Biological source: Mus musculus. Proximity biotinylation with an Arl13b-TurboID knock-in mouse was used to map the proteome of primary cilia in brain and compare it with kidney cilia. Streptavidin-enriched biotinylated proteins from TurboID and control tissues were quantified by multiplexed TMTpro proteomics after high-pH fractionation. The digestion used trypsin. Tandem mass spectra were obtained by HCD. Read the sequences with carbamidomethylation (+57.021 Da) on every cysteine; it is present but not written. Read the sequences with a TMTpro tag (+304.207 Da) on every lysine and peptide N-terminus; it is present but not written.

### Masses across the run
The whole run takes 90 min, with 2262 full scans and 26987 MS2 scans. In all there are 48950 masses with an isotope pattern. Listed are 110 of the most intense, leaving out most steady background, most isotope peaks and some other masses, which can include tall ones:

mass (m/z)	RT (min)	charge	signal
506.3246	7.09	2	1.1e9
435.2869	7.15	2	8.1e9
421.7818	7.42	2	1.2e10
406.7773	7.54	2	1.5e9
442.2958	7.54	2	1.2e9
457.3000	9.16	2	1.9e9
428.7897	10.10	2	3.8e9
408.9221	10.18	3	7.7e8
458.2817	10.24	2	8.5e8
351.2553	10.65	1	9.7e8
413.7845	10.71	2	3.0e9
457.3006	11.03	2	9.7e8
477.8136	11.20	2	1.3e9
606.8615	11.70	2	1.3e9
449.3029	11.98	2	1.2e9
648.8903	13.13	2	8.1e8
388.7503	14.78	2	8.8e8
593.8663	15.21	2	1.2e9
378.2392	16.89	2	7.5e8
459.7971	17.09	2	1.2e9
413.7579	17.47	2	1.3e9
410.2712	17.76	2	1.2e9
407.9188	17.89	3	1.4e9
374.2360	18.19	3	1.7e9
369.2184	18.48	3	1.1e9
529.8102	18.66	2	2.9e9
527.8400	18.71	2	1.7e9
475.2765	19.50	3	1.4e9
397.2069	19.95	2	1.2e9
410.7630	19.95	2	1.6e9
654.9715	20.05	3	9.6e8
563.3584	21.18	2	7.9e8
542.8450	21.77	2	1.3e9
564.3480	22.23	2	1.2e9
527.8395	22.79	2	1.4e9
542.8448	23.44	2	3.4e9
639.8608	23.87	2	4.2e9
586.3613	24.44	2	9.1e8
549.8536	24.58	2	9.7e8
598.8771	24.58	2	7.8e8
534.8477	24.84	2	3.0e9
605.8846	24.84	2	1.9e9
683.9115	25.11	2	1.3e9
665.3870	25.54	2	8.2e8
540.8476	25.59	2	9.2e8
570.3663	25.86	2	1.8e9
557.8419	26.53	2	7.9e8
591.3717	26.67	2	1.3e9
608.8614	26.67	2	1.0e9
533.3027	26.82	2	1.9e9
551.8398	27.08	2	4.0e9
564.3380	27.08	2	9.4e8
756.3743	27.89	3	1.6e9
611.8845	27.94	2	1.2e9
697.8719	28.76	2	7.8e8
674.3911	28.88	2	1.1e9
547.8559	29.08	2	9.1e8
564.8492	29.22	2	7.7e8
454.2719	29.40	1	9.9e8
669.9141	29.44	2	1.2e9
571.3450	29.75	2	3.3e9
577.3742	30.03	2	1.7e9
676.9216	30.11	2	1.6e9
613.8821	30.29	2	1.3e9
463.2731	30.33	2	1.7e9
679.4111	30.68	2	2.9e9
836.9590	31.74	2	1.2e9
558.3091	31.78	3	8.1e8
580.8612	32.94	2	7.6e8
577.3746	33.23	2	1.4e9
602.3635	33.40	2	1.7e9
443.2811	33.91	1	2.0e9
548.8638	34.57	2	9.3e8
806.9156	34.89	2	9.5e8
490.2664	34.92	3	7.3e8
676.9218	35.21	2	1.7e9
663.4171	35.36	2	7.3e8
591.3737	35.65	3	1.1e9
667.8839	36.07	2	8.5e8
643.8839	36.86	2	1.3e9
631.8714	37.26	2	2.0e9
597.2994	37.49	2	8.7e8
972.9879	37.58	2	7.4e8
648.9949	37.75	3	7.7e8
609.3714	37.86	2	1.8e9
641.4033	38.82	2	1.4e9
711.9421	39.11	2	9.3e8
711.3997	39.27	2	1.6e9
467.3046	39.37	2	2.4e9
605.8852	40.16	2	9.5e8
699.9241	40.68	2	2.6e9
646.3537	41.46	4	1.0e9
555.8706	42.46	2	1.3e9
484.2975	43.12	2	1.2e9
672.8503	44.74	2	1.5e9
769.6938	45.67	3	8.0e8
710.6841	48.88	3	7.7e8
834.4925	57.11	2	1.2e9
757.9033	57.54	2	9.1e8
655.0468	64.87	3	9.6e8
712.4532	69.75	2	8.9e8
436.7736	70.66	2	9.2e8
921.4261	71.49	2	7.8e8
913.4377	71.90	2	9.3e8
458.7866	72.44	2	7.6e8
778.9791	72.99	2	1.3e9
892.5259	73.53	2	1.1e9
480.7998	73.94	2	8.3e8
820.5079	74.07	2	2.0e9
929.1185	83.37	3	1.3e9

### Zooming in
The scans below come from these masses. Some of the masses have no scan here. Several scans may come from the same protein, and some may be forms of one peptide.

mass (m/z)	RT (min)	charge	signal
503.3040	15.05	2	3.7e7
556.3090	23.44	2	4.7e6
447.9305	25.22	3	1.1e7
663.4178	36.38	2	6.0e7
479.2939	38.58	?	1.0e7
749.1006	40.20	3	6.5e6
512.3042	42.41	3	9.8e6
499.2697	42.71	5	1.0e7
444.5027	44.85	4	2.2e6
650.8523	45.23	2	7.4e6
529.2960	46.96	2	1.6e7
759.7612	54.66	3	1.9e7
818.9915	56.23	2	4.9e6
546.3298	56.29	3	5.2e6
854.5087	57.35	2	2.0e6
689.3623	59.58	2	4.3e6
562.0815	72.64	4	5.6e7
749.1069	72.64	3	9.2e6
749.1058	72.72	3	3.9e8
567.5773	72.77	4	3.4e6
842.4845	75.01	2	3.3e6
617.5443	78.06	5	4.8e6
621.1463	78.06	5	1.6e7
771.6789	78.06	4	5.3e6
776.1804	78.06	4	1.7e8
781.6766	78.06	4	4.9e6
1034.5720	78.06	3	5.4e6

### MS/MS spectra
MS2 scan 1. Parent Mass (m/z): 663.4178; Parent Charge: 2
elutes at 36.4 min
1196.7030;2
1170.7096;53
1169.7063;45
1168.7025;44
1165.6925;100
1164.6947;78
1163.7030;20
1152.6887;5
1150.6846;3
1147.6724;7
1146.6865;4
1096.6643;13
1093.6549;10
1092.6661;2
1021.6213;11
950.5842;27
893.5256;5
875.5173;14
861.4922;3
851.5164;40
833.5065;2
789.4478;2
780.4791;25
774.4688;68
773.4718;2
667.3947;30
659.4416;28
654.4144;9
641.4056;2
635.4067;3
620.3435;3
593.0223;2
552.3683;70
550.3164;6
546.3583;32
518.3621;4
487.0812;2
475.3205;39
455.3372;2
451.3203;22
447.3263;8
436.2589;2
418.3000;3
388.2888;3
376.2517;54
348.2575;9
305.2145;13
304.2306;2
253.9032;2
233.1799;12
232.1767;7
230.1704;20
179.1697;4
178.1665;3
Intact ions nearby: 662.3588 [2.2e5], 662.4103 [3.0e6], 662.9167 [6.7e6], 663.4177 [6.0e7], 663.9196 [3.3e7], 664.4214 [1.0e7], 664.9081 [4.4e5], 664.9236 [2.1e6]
What each peak is:
305.2145,tag ion
348.2575,a1
376.2517,b1
447.3263,a2
451.3203,y1
475.3205,b2
518.3621,a3
546.3583,b3
552.3683,y2
654.4144,precursor-H2O²⁺
659.4416,b4
667.3947,y3
774.4688,b5
780.4791,y4
833.5065,y5-H2O
851.5164,y5
875.5173,b6
950.5842,y6
Top hit: AVALDTK
Match confidence: almost certain, 99%

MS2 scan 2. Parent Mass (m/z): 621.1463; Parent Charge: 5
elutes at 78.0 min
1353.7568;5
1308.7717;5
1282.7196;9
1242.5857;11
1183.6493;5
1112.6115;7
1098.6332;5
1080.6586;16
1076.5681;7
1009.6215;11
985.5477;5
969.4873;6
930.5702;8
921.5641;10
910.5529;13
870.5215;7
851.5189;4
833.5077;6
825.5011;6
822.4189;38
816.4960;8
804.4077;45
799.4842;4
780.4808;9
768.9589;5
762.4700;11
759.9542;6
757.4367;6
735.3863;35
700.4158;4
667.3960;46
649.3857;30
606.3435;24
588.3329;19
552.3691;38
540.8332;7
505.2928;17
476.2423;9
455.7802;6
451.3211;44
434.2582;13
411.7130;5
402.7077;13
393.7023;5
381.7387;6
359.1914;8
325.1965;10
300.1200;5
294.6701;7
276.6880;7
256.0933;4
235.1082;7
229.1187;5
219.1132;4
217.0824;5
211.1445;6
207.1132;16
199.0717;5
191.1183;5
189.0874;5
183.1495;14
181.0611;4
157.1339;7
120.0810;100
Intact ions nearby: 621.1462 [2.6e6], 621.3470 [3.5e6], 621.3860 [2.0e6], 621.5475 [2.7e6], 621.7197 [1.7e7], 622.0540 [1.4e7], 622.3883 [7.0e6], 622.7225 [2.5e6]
Relative to scan 1, the neutral mass is about 1775.87 Da heavier. Recurring here: that scan's y1, y2, y3, y4 and y5.
What each peak is:
120.0810,imm(F)
183.1495,PI-CO internal
189.0874,ES-CO internal
191.1183,FA-CO internal
199.0717,ES-H2O internal
207.1132,SF-CO internal
211.1445,PI internal
217.0824,ES internal
219.1132,FA internal
229.1187,LD internal
235.1082,SF internal
276.6880,y2²⁺
300.1200,SDP internal
325.1965,y3-H2O²⁺
381.7387,y4-H2O²⁺
434.2582,b1
451.3211,y1
505.2928,b2
552.3691,y2
588.3329,b3-H2O
606.3435,b3
649.3857,y3-H2O
667.3960,y3
735.3863,b4
759.9542,y11-H2O²⁺
762.4700,y4-H2O
768.9589,y11²⁺
780.4808,y4
804.4077,b5-H2O
816.4960,y12-H2O²⁺
822.4189,b5
825.5011,y12²⁺
833.5077,y5-H2O
851.5189,y5
921.5641,y14-H2O²⁺
930.5702,y14²⁺
969.4873,b6
1076.5681,b17²⁺
1242.5857,b9
Top hit: EATESFASDPILYRPVAVALDTK
Match confidence: almost certain, 99%

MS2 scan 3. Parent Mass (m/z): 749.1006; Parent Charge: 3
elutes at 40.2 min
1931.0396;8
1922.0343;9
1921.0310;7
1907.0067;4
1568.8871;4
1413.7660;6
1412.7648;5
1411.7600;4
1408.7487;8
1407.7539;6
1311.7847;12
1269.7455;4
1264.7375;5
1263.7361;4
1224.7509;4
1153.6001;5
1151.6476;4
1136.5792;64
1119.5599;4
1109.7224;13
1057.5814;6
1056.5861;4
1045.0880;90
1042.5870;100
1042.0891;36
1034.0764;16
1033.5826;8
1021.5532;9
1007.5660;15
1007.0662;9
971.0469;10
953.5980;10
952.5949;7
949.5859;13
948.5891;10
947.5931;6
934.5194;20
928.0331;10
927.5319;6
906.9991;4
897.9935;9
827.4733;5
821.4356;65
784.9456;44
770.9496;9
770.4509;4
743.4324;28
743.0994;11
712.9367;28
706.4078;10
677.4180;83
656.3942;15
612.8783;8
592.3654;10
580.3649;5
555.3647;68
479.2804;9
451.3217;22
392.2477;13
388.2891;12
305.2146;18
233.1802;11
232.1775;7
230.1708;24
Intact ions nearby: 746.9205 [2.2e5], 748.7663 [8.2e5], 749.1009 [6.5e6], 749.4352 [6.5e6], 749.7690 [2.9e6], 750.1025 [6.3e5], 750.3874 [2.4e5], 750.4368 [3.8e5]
What each peak is:
305.2146,tag ion
392.2477,b1
451.3217,y1
479.2804,b2
555.3647,y4²⁺
580.3649,y2
592.3654,b3
612.8783,y5²⁺
656.3942,y6²⁺
677.4180,y3
706.4078,b4
712.9367,y7²⁺
743.0994,precursor-H2O³⁺
743.4324,precursor-NH3³⁺
770.4509,y8²⁺
784.9456,b9²⁺
821.4356,b5
827.4733,y9²⁺
897.9935,b11²⁺
927.5319,y11²⁺
928.0331,y11²⁺ isotope
934.5194,b6
1021.5532,b7
1109.7224,y4
1119.5599,b8-NH3
1136.5792,b8
1224.7509,y5
1311.7847,y6
1568.8871,b9
Top hit: SSLNDISDKPEK
Match confidence: almost certain, 99%

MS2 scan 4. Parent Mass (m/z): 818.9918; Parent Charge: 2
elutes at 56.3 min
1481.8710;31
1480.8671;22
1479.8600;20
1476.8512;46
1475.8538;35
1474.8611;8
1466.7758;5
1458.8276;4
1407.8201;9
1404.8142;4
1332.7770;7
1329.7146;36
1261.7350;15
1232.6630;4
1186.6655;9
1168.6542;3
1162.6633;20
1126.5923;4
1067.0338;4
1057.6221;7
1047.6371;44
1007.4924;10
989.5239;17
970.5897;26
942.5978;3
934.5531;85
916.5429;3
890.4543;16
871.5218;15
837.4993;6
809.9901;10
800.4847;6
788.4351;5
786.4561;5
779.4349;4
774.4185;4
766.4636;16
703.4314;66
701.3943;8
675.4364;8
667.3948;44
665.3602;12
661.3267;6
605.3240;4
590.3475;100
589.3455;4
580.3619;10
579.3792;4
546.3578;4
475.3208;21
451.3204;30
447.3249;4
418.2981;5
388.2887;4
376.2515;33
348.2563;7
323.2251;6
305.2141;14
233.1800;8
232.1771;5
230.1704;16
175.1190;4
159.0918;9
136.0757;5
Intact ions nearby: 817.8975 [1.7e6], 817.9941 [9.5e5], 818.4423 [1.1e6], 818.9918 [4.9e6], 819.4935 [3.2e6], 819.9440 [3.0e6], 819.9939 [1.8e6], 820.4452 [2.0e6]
What each peak is:
305.2141,tag ion
348.2563,a1
376.2515,b1
447.3249,a2
451.3204,y1
475.3208,b2
580.3619,y2
590.3475,b3
667.3948,y3
675.4364,a4
703.4314,b4
766.4636,y4
800.4847,b5
809.9901,precursor-H2O²⁺
837.4993,y5
871.5218,b6
916.5429,y6-H2O
934.5531,y6
942.5978,a7
970.5897,b7
1047.6371,y7
1057.6221,b8
1162.6633,y8
1168.6542,b9-H2O
1186.6655,b9
1261.7350,y9
Top hit: AVDLPAVSEK
Match confidence: almost certain, 99%

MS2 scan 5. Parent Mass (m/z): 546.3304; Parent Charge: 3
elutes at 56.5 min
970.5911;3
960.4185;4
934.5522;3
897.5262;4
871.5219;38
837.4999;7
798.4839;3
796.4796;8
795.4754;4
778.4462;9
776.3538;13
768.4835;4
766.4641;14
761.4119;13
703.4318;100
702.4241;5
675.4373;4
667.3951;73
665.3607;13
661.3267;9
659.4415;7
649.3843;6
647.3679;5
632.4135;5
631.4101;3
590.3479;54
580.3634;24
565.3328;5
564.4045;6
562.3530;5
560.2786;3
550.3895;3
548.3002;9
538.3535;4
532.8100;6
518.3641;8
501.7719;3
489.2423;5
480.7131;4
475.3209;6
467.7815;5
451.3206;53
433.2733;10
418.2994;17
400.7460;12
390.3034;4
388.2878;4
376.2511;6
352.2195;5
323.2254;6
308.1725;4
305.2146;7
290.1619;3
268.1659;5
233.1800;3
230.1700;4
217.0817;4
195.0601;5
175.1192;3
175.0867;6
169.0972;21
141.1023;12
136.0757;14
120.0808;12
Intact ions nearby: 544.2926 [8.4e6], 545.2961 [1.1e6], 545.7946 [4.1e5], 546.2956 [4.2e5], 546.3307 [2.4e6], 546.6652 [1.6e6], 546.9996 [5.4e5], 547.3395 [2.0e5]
The same neutral mass as scan 4, in a different charge state and at about the same time. Recurring here: scan 4's b6, b7, y1, y2, y3, y4, y5 and y6.
What each peak is:
141.1023,PA-CO internal
169.0972,PA internal
217.0817,SE internal
268.1659,PAV internal
305.2146,tag ion
376.2511,b1
451.3206,y1
467.7815,y6²⁺
475.3209,b2
562.3530,a3
580.3634,y2
590.3479,b3
649.3843,y3-H2O
667.3951,y3
675.4373,a4
703.4318,b4
766.4641,y4
837.4999,y5
871.5219,b6
934.5522,y6
970.5911,b7
Top hit: AVDLPAVSEK
Match confidence: almost certain, 99%

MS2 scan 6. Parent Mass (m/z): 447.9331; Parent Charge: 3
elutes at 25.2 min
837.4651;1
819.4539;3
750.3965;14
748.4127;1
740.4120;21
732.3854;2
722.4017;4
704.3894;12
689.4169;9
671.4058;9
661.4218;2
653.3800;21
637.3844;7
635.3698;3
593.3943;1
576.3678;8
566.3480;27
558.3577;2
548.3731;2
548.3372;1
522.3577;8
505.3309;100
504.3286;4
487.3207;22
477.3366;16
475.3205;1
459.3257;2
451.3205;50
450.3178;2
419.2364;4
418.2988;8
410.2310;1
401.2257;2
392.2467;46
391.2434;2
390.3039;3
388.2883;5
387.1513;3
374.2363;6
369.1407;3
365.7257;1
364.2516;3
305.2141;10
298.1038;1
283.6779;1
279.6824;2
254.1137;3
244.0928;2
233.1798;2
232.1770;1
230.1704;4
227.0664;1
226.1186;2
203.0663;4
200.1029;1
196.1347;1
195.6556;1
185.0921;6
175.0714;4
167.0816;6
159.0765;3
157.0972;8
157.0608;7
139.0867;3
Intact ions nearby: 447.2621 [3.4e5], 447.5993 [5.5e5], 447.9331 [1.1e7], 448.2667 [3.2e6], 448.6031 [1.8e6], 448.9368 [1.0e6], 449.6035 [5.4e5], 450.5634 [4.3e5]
What each peak is:
157.0608,SS-H2O internal
157.0972,PS-CO internal
167.0816,PS-H2O internal
175.0714,SS internal
185.0921,PS internal
203.0663,SD internal
283.6779,y2²⁺
305.2141,tag ion
364.2516,a1
387.1513,PSSD internal
392.2467,b1
410.2310,y5-H2O²⁺
419.2364,y5²⁺
451.3205,y1
477.3366,a2
487.3207,b2-H2O
505.3309,b2
548.3372,y2-H2O
566.3480,y2
635.3698,y3-H2O
653.3800,y3
661.4218,a4
671.4058,b4-H2O
689.4169,b4
722.4017,y4-H2O
740.4120,y4
819.4539,y5-H2O
837.4651,y5
Top hit: SLPSSDK
Match confidence: almost certain, 99%

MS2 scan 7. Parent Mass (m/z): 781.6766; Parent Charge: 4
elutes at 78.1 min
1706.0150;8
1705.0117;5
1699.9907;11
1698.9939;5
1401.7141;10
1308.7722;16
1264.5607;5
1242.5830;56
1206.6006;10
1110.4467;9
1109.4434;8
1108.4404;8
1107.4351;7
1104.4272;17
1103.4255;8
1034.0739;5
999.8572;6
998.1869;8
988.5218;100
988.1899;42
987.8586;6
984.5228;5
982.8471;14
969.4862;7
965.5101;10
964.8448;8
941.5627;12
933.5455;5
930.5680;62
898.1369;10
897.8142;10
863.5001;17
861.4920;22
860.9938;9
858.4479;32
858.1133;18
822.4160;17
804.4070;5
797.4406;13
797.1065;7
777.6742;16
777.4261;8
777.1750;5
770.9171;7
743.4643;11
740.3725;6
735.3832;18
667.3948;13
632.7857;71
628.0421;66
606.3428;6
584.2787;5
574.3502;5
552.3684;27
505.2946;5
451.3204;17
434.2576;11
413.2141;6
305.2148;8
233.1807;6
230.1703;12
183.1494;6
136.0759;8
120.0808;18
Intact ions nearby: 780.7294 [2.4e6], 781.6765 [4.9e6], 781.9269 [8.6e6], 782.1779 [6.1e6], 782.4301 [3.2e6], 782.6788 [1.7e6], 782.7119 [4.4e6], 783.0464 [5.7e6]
What each peak is:
120.0808,imm(F)
136.0759,imm(Y)
305.2148,tag ion
434.2576,b1
451.3204,y1
505.2946,b2
552.3684,y2
606.3428,b3
667.3948,y3
735.3832,b4
777.1750,precursor-H2O⁴⁺
777.4261,precursor-NH3⁴⁺
777.6742,precursor-NH3⁴⁺ isotope
797.1065,y19³⁺
797.4406,y19³⁺ isotope
804.4070,b5-H2O
822.4160,b5
930.5680,y14²⁺
969.4862,b6
1034.0739,y16-NH3²⁺
1264.5607,b9
Top hit: EATESFASDPILYRPVAVALDTK plus a sodium ion in place of a proton (+21.982 Da), site not determined
Match confidence: about even, 40%

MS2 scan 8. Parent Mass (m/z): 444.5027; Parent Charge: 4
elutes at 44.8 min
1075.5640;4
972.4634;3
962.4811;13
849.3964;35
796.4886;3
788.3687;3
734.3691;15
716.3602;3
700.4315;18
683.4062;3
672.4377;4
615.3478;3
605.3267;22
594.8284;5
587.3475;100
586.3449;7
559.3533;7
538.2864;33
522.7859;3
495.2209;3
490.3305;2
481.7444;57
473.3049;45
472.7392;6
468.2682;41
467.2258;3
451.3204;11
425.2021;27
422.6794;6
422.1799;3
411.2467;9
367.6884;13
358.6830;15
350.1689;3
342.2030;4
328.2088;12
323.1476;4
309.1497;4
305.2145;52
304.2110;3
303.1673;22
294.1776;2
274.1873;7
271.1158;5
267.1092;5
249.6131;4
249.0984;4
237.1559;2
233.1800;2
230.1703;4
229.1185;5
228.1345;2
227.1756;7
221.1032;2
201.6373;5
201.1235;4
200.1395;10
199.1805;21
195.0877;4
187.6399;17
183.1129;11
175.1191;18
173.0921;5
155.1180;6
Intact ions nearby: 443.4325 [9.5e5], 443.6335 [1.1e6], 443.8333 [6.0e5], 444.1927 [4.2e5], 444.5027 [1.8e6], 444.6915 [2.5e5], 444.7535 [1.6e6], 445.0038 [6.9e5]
What each peak is:
175.1191,y1
195.0877,HG internal
199.1805,IL-CO internal
200.1395,NI-CO internal
201.1235,LD-CO internal
227.1756,IL internal
228.1345,NI internal
229.1185,LD internal
249.0984,EH-H2O internal
267.1092,EH internal
274.1873,y2
303.1673,y5²⁺
305.2145,tag ion
342.2030,LLD internal
358.6830,y6-H2O²⁺
367.6884,y6²⁺
411.2467,y3
425.2021,y7²⁺
468.2682,y4
472.7392,y8-H2O²⁺
473.3049,b2
481.7444,y8²⁺
495.2209,LDEH internal
538.2864,y9²⁺
559.3533,a3
587.3475,b3
594.8284,y10²⁺
605.3267,y5
672.4377,a4
683.4062,b4-NH3
700.4315,b4
716.3602,y6-H2O
734.3691,y6
796.4886,b5-NH3
849.3964,y7
962.4811,y8
1075.5640,y9
Top hit: PANILLDEHGHVR
Match confidence: almost certain, 99%

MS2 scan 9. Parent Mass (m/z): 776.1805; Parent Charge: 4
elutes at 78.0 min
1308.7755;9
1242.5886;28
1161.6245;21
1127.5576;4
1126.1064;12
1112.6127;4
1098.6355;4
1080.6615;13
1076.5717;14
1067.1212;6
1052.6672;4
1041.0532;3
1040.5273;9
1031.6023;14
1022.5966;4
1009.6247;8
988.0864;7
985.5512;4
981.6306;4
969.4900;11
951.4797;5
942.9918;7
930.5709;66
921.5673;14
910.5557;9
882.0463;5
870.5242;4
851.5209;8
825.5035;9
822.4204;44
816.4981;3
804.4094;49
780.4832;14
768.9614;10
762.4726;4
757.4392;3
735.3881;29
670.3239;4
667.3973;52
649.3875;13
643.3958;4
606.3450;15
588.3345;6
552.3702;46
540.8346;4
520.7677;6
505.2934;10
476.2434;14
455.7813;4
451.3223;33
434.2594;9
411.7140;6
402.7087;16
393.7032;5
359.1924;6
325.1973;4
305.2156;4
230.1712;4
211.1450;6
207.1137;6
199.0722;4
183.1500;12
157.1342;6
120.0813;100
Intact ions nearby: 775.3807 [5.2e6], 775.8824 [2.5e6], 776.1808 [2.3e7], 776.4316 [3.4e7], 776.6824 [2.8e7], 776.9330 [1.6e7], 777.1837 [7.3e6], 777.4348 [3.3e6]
The same neutral mass as scan 2, at another charge and at about the same time. Shared peaks include scan 2's y1, y2, y3, y4, y5, y11²⁺, y12²⁺ and y14²⁺.
What each peak is:
120.0813,imm(F)
183.1500,PI-CO internal
211.1450,PI internal
305.2156,tag ion
325.1973,y3-H2O²⁺
434.2594,b1
451.3223,y1
505.2934,b2
552.3702,y2
588.3345,b3-H2O
606.3450,b3
643.3958,PILYR internal
649.3875,y3-H2O
667.3973,y3
735.3881,b4
762.4726,y4-H2O
768.9614,y11²⁺
780.4832,y4
804.4094,b5-H2O
816.4981,y12-H2O²⁺
822.4204,b5
825.5035,y12²⁺
851.5209,y5
882.0463,y13²⁺
921.5673,y14-H2O²⁺
930.5709,y14²⁺
942.9918,b14²⁺
951.4797,b6-H2O
969.4900,b6
988.0864,y15²⁺
1022.5966,y16-H2O²⁺
1031.6023,y16²⁺
1040.5273,b7
1041.0532,b16²⁺
1067.1212,y17²⁺
1076.5717,b17²⁺
1126.1064,b18²⁺
1127.5576,b8
1161.6245,b19²⁺
1242.5886,b9
Top hit: EATESFASDPILYRPVAVALDTK
Match confidence: almost certain, 99%

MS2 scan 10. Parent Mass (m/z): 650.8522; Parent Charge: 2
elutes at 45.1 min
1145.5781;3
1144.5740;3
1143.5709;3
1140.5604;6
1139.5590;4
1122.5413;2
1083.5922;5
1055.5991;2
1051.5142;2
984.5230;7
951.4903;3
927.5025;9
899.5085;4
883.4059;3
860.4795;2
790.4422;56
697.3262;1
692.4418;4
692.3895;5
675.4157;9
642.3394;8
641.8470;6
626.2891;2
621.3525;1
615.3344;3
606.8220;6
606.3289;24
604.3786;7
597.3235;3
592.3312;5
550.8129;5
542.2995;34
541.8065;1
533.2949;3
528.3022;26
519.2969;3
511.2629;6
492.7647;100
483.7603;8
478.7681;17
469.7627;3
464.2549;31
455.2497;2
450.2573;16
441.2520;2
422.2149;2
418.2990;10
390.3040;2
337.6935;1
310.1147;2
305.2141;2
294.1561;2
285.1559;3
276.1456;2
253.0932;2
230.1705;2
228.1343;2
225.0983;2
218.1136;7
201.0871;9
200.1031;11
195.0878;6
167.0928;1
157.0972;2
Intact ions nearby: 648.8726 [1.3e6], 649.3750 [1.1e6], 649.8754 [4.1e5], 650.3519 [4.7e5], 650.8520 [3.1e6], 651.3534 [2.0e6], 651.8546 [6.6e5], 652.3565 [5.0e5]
What each peak is:
157.0972,GV internal
167.0928,HG-CO internal
195.0878,HG internal
200.1031,y2-H2O
201.0871,y2-NH3
218.1136,y2
225.0983,DH-CO internal
228.1343,VQ internal
253.0932,DH internal
285.1559,GVQ internal
294.1561,HGV internal
305.2141,tag ion
310.1147,DHG internal
390.3040,a1
418.2990,b1
422.2149,HGVQ internal
455.2497,b5-H2O²⁺
464.2549,b5²⁺
483.7603,b6-H2O²⁺
492.7647,b6²⁺
511.2629,y5
533.2949,b7-H2O²⁺
542.2995,b7²⁺
597.3235,b8-H2O²⁺
604.3786,b2
606.3289,b8²⁺
626.2891,y6
641.8470,precursor-H2O²⁺
642.3394,precursor-NH3²⁺
675.4157,b3
697.3262,y7
790.4422,b4
883.4059,y8
899.5085,a5
927.5025,b5
984.5230,b6
1055.5991,a7
1083.5922,b7
Top hit: LWADHGVQA
Match confidence: almost certain, 99%

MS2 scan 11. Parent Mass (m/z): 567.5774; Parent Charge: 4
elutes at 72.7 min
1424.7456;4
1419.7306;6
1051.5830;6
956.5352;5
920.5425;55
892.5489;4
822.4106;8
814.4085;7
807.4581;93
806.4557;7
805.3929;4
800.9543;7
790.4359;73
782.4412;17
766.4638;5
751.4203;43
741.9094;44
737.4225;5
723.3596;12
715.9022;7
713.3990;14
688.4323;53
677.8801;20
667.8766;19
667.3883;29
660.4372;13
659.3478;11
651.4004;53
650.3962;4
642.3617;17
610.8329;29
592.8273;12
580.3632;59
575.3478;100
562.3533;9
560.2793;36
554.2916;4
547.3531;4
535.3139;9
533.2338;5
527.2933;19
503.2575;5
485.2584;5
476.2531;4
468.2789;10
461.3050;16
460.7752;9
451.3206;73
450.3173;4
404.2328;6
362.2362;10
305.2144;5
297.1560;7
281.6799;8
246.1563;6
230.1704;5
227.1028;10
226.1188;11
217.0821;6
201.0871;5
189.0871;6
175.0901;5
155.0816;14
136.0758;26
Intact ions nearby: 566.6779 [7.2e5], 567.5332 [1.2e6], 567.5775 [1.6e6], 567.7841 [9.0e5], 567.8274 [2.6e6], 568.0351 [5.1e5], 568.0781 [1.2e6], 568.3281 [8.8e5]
What each peak is: none
Top hit: no confident match

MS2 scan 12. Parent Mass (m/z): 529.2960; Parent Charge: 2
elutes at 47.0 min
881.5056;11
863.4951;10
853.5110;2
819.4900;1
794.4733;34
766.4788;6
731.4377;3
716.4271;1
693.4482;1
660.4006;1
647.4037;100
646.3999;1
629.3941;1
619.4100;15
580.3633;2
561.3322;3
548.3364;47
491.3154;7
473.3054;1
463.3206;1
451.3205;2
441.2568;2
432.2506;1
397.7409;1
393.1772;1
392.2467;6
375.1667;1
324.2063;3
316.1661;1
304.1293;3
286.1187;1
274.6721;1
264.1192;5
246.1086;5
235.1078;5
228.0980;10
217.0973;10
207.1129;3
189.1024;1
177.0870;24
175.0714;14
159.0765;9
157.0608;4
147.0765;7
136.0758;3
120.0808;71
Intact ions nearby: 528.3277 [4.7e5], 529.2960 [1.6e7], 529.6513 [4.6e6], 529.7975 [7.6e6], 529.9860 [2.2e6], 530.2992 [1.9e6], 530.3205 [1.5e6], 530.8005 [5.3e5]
What each peak is:
120.0808,imm(F)
147.0765,SS-CO internal
157.0608,SS-H2O internal
159.0765,y2-H2O
175.0714,SS internal
177.0870,y2
207.1129,FS-CO internal
217.0973,FS-H2O internal
235.1078,FS internal
246.1086,y3-H2O
264.1192,y3
392.2467,b1
393.1772,y4-H2O
463.3206,a2
473.3054,b2-H2O
491.3154,b2
548.3364,b3
619.4100,a4
629.3941,b4-H2O
647.4037,b4
766.4788,a5
794.4733,b5
853.5110,a6
863.4951,b6-H2O
881.5056,b6
Top hit: SVGVFSSA
Match confidence: almost certain, 99%

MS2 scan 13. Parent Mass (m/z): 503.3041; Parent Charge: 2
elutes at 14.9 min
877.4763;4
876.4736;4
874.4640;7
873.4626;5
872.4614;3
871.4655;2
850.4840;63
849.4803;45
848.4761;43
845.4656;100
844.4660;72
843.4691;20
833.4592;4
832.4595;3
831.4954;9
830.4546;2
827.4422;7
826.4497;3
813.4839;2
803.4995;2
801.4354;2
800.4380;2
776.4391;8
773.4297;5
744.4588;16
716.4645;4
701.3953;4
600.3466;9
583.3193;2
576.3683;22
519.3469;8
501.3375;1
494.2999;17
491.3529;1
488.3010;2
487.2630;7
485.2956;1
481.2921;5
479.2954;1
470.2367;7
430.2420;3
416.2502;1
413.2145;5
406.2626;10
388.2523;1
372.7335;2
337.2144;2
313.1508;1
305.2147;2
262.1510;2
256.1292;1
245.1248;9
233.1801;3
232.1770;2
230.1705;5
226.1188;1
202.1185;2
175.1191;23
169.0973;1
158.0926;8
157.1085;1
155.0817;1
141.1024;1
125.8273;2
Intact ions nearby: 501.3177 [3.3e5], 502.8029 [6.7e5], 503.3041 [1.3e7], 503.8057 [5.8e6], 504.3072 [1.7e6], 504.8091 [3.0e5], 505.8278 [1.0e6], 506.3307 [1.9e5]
What each peak is:
157.1085,y1-H2O
158.0926,y1-NH3
175.1191,y1
226.1188,GPA internal
245.1248,y2-NH3
256.1292,PAS internal
262.1510,y2
305.2147,tag ion
313.1508,GPAS internal
406.2626,b1
413.2145,y4-NH3
430.2420,y4
470.2367,y5-NH3
487.2630,y5
491.3529,a2
494.2999,precursor-H2O²⁺
501.3375,b2-H2O
519.3469,b2
576.3683,b3
583.3193,y6-NH3
600.3466,y6
716.4645,a5
744.4588,b5
803.4995,a6
813.4839,b6-H2O
831.4954,b6
Top hit: TIGPASR
Match confidence: almost certain, 98%

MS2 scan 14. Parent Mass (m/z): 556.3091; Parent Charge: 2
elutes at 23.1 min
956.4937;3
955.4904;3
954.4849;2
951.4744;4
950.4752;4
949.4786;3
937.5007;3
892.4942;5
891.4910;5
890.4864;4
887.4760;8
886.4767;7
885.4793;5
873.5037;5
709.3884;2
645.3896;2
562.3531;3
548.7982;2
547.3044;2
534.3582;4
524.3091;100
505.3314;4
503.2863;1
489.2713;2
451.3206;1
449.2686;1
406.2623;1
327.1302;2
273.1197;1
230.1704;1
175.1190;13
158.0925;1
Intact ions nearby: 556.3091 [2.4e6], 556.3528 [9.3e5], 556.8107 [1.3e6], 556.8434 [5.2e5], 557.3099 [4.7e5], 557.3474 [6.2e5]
What each peak is:
158.0925,y1-NH3
175.1190,y1
273.1197,y2-NH3
449.2686,b2
524.3091,precursor-CH4SO²⁺
534.3582,a3
547.3044,precursor-H2O²⁺
562.3531,b3
645.3896,b4-CH4SO
709.3884,b4
873.5037,b6-CH4SO
937.5007,b6
Top hit: GSIM(ox)LDR
Match confidence: highly likely, 90%

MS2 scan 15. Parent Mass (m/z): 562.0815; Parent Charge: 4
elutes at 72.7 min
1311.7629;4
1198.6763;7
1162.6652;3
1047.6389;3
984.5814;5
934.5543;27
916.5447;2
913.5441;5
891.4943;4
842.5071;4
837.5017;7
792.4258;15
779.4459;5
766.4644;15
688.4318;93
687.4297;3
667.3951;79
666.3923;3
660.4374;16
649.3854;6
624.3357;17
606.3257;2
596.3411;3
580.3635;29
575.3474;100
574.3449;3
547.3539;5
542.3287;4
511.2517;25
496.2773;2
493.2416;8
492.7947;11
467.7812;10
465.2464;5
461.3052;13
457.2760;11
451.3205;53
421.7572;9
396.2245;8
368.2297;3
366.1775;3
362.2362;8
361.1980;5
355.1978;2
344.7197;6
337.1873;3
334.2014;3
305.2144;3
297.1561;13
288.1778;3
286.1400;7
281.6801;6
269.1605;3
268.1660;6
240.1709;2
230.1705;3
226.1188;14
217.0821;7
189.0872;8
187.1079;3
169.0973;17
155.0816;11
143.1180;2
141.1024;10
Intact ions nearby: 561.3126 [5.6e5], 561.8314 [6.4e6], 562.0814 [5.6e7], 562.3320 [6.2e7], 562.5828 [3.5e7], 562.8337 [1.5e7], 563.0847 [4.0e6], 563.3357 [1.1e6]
Compared with scan 5, the neutral mass is about 608.33 Da heavier. Recurring here: that scan's y1, y2, y3, y4, y5, y6 and y6²⁺. Moved by the same mass: scan 5's b1 to 984.5814 (b8 here), b3 to 1198.6763 (b10 here), b4 to 1311.7629 (b11 here).
What each peak is:
141.1024,PA-CO internal
155.0816,PG internal
169.0973,PA internal
187.1079,VS internal
189.0872,SE-CO internal
217.0821,SE internal
226.1188,PGA internal
268.1660,LPG internal
281.6801,y2-H2O²⁺
286.1400,AVD internal
297.1561,PGAA internal
305.2144,tag ion
334.2014,y3²⁺
355.1978,PAVS internal
362.2362,b1
396.2245,PGAAV internal
451.3205,y1
461.3052,b2
467.7812,y6²⁺
511.2517,PGAAVD internal
547.3539,a3
575.3474,b3
580.3635,y2
649.3854,y3-H2O
660.4374,a4
667.3951,y3
688.4318,b4
766.4644,y4
779.4459,y13²⁺
837.5017,y5
842.5071,b6
913.5441,b7
916.5447,y6-H2O
934.5543,y6
984.5814,b8
1047.6389,y7
1162.6652,y8
1198.6763,b10
1311.7629,b11
Top hit: GVNLPGAAVDLPAVSEK
Match confidence: almost certain, 99%

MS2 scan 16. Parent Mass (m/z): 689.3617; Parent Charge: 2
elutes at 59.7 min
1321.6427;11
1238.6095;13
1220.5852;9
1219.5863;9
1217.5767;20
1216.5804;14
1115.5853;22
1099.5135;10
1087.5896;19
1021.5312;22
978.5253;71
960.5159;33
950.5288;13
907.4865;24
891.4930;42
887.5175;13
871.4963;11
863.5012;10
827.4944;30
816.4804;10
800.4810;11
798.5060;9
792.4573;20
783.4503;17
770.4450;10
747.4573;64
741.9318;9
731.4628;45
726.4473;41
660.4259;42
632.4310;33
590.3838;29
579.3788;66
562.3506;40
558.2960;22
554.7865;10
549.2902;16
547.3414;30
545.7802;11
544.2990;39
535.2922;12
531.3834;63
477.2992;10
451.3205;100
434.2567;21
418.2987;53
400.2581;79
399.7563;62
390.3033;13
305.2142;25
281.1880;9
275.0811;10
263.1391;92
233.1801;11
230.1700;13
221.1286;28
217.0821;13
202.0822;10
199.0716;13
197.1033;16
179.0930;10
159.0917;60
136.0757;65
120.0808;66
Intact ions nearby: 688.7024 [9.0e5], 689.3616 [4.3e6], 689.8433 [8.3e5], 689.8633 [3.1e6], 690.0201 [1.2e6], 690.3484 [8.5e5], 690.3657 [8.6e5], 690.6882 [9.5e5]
What each peak is:
120.0808,imm(F)
263.1391,y2
305.2142,tag ion
434.2567,b1
547.3414,b2
549.2902,b7-H2O²⁺
558.2960,b7²⁺
632.4310,a3
660.4259,b3
731.4628,b4
863.5012,a5
891.4930,b5
950.5288,a6
960.5159,b6-H2O
978.5253,b6
1087.5896,a7
1115.5853,b7
Top hit: ELLACSHPF
Match confidence: almost certain, 99%

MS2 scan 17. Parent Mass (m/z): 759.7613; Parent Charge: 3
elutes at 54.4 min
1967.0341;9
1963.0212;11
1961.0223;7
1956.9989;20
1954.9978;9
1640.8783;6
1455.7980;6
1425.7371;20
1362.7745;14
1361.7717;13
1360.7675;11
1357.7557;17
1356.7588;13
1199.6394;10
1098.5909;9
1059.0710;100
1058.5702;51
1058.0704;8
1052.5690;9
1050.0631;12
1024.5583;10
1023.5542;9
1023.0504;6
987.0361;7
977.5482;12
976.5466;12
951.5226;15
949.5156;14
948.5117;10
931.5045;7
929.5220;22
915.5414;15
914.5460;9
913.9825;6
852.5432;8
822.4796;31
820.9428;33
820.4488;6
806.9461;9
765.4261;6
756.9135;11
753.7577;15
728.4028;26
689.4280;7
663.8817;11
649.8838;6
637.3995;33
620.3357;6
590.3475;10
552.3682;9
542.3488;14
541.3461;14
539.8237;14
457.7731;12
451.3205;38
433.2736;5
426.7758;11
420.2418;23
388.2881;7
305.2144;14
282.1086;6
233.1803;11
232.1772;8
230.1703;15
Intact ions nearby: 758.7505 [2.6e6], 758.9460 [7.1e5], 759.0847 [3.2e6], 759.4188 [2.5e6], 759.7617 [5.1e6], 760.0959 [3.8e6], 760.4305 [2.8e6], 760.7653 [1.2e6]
What each peak is:
305.2144,tag ion
420.2418,b1
426.7758,b2²⁺
451.3205,y1
539.8237,b4²⁺
590.3475,b5²⁺
637.3995,y2
663.8817,b6²⁺
728.4028,b7²⁺
753.7577,precursor-H2O³⁺
756.9135,b8²⁺
820.9428,b9²⁺
822.4796,y4
852.5432,b2
913.9825,b10²⁺
929.5220,y10²⁺
951.5226,y5
1098.5909,y6
1199.6394,y7
1425.7371,y9
1455.7980,b7
1640.8783,b9
Top hit: DKPETFEGQWK
Match confidence: almost certain, 99%

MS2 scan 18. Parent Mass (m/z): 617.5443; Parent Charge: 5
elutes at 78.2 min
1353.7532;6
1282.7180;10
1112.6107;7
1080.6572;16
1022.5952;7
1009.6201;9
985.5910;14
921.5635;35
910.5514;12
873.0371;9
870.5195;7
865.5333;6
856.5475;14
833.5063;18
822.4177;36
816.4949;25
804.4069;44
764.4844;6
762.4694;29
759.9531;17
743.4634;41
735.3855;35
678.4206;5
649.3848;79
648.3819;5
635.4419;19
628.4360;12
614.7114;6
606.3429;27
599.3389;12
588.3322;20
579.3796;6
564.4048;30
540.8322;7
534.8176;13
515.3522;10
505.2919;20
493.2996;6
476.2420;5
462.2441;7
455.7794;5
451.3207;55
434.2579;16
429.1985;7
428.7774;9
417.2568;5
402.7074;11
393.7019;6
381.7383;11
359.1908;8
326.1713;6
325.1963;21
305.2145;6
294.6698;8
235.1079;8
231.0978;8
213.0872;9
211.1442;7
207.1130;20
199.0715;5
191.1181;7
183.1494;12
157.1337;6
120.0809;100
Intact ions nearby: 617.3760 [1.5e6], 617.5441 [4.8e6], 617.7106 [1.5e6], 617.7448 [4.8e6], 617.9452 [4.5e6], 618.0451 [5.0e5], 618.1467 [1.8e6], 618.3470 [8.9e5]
Compared with scan 9, this peptide measures about 18.01 Da lighter. Shared peaks include that scan's b1, b2, b3, b4, b5 and y1. Shifted by that mass, divided by the ion's charge: scan 9's y3 to 649.3848, y4 to 762.4694, y5 to 833.5063, y11²⁺ to 759.9531, y12²⁺ to 816.4949.
What each peak is:
120.0809,imm(F)
183.1494,PI-CO internal
199.0715,DT(-h2o) internal
207.1130,SF-CO internal
211.1442,PI internal
213.0872,DP internal
231.0978,TE internal
235.1079,SF internal
305.2145,tag ion
325.1963,y3²⁺
326.1713,DPI internal
381.7383,y4²⁺
417.2568,y5²⁺
434.2579,b1
451.3207,y1
493.2996,y7-H2O²⁺
505.2919,b2
588.3322,b3-H2O
606.3429,b3
614.7114,y14³⁺
649.3848,y3
678.4206,y10²⁺
735.3855,b4
759.9531,y11²⁺
762.4694,y4
804.4069,b5-H2O
816.4949,y12²⁺
822.4177,b5
833.5063,y5
873.0371,y13²⁺
921.5635,y14²⁺
1022.5952,y16²⁺
Top hit: EATESFASDPILYRPVAVALDT(-h2o)K
Match confidence: about even, 55%
Runners-up: EATESFASDPILYRPVAVALD(-h2o)TK (less likely, 30%)
The fragments leave the site open.

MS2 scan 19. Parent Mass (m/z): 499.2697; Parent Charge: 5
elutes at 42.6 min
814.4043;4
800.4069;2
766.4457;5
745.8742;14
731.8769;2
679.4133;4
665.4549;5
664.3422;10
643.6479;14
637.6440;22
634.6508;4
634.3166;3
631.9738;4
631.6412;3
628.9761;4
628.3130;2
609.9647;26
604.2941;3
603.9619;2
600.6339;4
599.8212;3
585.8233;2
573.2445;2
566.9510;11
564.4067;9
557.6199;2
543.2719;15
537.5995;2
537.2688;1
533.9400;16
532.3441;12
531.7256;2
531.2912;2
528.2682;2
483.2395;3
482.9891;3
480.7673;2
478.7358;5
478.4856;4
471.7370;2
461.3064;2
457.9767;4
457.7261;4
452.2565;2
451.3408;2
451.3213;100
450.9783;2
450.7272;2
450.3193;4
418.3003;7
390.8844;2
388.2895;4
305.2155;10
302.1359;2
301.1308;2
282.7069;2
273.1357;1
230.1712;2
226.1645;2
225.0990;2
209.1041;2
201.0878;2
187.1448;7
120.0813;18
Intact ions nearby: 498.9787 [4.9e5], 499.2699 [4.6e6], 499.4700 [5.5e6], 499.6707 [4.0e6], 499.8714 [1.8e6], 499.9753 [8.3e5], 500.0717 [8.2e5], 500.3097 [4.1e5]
What each peak is:
120.0813,imm(F)
201.0878,AE internal
209.1041,HA internal
225.0990,SH internal
226.1645,y1²⁺
273.1357,YH-CO internal
282.7069,y2²⁺
301.1308,YH internal
302.1359,AET internal
305.2155,tag ion
418.3003,b1
451.3213,y1
452.2565,b5²⁺
480.7673,b6²⁺
531.2912,b7²⁺
532.3441,b2
543.2719,b11³⁺
564.4067,y2
566.9510,b12³⁺
599.8212,b8²⁺
609.9647,b13³⁺
643.6479,b14³⁺
664.3422,b9²⁺
665.4549,y3
679.4133,b3
745.8742,b10²⁺
766.4457,b4
814.4043,b11²⁺
Top hit: LNFSHGTHEYHAETIK
Match confidence: almost certain, 99%

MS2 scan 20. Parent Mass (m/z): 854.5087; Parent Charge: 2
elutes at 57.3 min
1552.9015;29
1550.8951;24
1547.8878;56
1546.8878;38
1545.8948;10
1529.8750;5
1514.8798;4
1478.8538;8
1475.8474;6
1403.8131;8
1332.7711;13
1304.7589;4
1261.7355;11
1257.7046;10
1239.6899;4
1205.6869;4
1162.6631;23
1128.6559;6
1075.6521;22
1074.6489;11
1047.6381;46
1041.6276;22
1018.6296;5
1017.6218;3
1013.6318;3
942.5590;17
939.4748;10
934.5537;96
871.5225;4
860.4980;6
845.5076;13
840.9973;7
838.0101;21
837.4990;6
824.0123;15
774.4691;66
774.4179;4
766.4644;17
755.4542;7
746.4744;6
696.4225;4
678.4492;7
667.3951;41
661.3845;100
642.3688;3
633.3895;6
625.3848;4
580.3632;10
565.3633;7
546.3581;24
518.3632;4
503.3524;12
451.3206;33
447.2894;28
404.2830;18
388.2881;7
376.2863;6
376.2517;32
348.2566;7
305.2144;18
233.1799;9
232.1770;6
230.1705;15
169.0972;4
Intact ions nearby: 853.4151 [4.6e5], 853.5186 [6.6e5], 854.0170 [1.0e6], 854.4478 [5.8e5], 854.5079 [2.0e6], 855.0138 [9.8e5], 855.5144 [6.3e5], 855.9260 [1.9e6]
Relative to scan 5, the neutral mass is about 71.03 Da heavier. The peaks in common include that scan's b1, y1, y2, y3, y4, y5 and y6. Shifted by that mass: scan 5's b2 to 546.3581 (b3 here), b3 to 661.3845 (b4 here), b4 to 774.4691 (b5 here), b6 to 942.5590 (b7 here), b7 to 1041.6276 (b8 here).
What each peak is:
169.0972,PA internal
305.2144,tag ion
348.2566,a1
376.2517,b1
447.2894,b2
451.3206,y1
518.3632,a3
546.3581,b3
580.3632,y2
633.3895,a4
661.3845,b4
667.3951,y3
746.4744,a5
766.4644,y4
774.4691,b5
837.4990,y5
845.5076,precursor-H2O²⁺
871.5225,b6
934.5537,y6
942.5590,b7
1013.6318,a8
1041.6276,b8
1047.6381,y7
1128.6559,b9
1162.6631,y8
1239.6899,b10-H2O
1257.7046,b10
1261.7355,y9
1332.7711,y10
Top hit: AAVDLPAVSEK
Match confidence: almost certain, 99%

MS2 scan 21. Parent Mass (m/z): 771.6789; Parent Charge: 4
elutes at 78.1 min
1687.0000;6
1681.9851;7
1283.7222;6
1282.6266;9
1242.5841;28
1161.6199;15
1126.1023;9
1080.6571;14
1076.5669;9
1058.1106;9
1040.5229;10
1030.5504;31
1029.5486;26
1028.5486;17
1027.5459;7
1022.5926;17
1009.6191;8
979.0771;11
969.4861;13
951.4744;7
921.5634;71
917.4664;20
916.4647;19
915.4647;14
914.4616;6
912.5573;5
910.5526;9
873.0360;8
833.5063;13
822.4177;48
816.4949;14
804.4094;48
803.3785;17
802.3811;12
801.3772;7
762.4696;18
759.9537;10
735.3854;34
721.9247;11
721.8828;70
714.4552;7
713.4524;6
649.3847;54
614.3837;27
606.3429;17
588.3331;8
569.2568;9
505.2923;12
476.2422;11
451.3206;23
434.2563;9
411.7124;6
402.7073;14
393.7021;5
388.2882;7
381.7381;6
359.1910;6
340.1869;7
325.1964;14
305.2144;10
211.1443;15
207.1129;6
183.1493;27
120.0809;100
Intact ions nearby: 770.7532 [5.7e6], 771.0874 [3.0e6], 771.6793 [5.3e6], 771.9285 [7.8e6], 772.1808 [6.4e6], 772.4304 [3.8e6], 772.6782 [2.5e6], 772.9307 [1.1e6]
Compared with scan 9, the neutral mass is about 18.01 Da lighter. The peaks in common include that scan's b5, b6, b7, b9, b17²⁺, b18²⁺, b19²⁺ and y1. Shifted by that mass, divided by the ion's charge: that scan's y3 to 649.3847, y4 to 762.4696, y5 to 833.5063, y11²⁺ to 759.9537, y12²⁺ to 816.4949.
What each peak is:
120.0809,imm(F)
183.1493,PI-CO internal
211.1443,PI internal
305.2144,tag ion
325.1964,y3²⁺
381.7381,y4²⁺
434.2563,b1
451.3206,y1
505.2923,b2
588.3331,b3-H2O
606.3429,b3
649.3847,y3
735.3854,b4
759.9537,y11²⁺
762.4696,y4
804.4094,b5-H2O
816.4949,y12²⁺
822.4177,b5
833.5063,y5
873.0360,y13²⁺
912.5573,y14-H2O²⁺
921.5634,y14²⁺
951.4744,b6-H2O
969.4861,b6
979.0771,y15²⁺
1022.5926,y16²⁺
1040.5229,b7
1058.1106,y17²⁺
1076.5669,b17²⁺
1126.1023,b18²⁺
1161.6199,b19²⁺
1242.5841,b9
Top hit: EATESFASDPILYRPVAVALDT(-h2o)K
Match confidence: about even, 55%
Runners-up: EATESFASDPILYRPVAVALD(-h2o)TK (less likely, 30%)
The fragments leave the site open.

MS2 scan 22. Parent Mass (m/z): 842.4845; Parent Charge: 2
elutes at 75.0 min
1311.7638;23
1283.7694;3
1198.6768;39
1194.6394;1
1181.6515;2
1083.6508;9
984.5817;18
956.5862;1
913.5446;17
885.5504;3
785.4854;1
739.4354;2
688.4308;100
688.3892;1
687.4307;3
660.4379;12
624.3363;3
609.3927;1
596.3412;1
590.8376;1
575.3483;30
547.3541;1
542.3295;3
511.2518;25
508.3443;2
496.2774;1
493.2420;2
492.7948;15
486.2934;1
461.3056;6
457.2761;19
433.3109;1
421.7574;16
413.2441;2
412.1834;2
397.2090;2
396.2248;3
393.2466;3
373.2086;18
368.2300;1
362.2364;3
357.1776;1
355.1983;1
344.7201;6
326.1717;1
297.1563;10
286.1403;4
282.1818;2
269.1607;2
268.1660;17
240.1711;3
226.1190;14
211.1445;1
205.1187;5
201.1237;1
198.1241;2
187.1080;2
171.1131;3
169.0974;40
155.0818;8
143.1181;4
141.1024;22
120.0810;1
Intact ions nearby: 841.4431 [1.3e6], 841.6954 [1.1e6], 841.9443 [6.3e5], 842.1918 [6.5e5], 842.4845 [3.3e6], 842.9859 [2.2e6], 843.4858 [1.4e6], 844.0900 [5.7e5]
Relative to scan 15, the neutral mass is about 561.34 Da lighter. Recurring here: that scan's b1, b2, b3, b4, b7, b8, b10 and b11. Shifted by that mass: that scan's y4 to 205.1187 (y2 here), y6 to 373.2086 (y4 here), y7 to 486.2934 (y5 here).
What each peak is:
141.1024,PA-CO internal
143.1181,AV-CO internal
155.0818,PG internal
169.0974,PA internal
171.1131,AV internal
187.1080,y2-H2O
205.1187,y2
211.1445,LP internal
226.1190,PGA internal
268.1660,LPG internal
282.1818,LPA internal
286.1403,AVD internal
297.1563,PGAA internal
326.1717,DLP internal
355.1983,y4-H2O
357.1776,AAVD internal
362.2364,b1
373.2086,y4
396.2248,PGAAV internal
397.2090,DLPA internal
433.3109,a2
461.3056,b2
486.2934,y5
511.2518,PGAAVD internal
547.3541,a3
575.3483,b3
660.4379,a4
688.4308,b4
785.4854,b5
885.5504,a7
913.5446,b7
956.5862,a8
984.5817,b8
1083.6508,b9
1181.6515,b10-NH3
1198.6768,b10
1283.7694,a11
1311.7638,b11
Top hit: GVNLPGAAVDLPAVS
Match confidence: almost certain, 99%

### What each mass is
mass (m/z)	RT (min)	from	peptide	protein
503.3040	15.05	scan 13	TIGPASR	Pkm (or a close relative)
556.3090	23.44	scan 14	GSIM(ox)LDR	Slc4a4
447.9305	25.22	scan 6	SLPSSDK	Slc4a4 (or a close relative)
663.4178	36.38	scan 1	AVALDTK	Pkm
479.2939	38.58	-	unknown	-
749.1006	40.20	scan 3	SSLNDISDKPEK	Slc4a4
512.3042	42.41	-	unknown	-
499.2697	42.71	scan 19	LNFSHGTHEYHAETIK	Pkm
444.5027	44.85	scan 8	PANILLDEHGHVR	Grk2
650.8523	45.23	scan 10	LWADHGVQA	Gnai2
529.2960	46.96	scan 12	SVGVFSSA	Msmo1
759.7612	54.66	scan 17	DKPETFEGQWK	Msmo1
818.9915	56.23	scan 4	AVDLPAVSEK	Pkm
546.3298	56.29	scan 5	AVDLPAVSEK	Pkm
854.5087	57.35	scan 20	AAVDLPAVSEK	Pkm
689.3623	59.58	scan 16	ELLACSHPF	Grk2
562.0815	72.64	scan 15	GVNLPGAAVDLPAVSEK	Pkm
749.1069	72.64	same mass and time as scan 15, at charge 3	GVNLPGAAVDLPAVSEK	Pkm
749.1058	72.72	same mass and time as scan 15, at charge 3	GVNLPGAAVDLPAVSEK	Pkm
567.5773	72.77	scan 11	unknown	-
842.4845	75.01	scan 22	GVNLPGAAVDLPAVS	Pkm
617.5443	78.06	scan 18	EATESFASDPILYRPVAVALDT(-h2o)K (site uncertain)	Pkm
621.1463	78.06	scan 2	EATESFASDPILYRPVAVALDTK	Pkm
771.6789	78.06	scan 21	EATESFASDPILYRPVAVALDT(-h2o)K (site uncertain)	Pkm
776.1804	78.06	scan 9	EATESFASDPILYRPVAVALDTK	Pkm
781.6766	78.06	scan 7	EATESFASDPILYRPVAVALDTK plus a sodium ion in place of a proton (+21.982 Da), site not determined (only a guess)	Pkm, if the peptide is right
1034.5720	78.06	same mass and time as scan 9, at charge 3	EATESFASDPILYRPVAVALDTK	Pkm

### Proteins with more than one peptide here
- Scans 1, 2, 4, 5, 9, 13, 15, 18, 19, 20, 21 and 22: 8 peptides of Pyruvate kinase PKM (Pkm, P52480). These scans cover residues 50-56, 74-89, 93-115 and 208-224 of its 531 residues. 1 of the peptides could also come from a close relative. Scan 7 may belong here too.
- Scans 3, 6 and 14: 3 peptides of Electrogenic sodium bicarbonate cotransporter 1 (Slc4a4, O88343). These scans cover residues 168-174, 256-267 and 396-402 of its 1079 residues. 1 of the peptides could also come from a close relative.
- Scans 8 and 16: 2 peptides of Beta-adrenergic receptor kinase 1 (Grk2, Q99MK8). These scans cover residues 116-124 and 320-332 of its 689 residues.
- Scans 12 and 17: 2 peptides of Methylsterol monooxygenase 1 (Msmo1, Q9CRA4). These scans cover residues 6-13 and 86-96 of its 293 residues.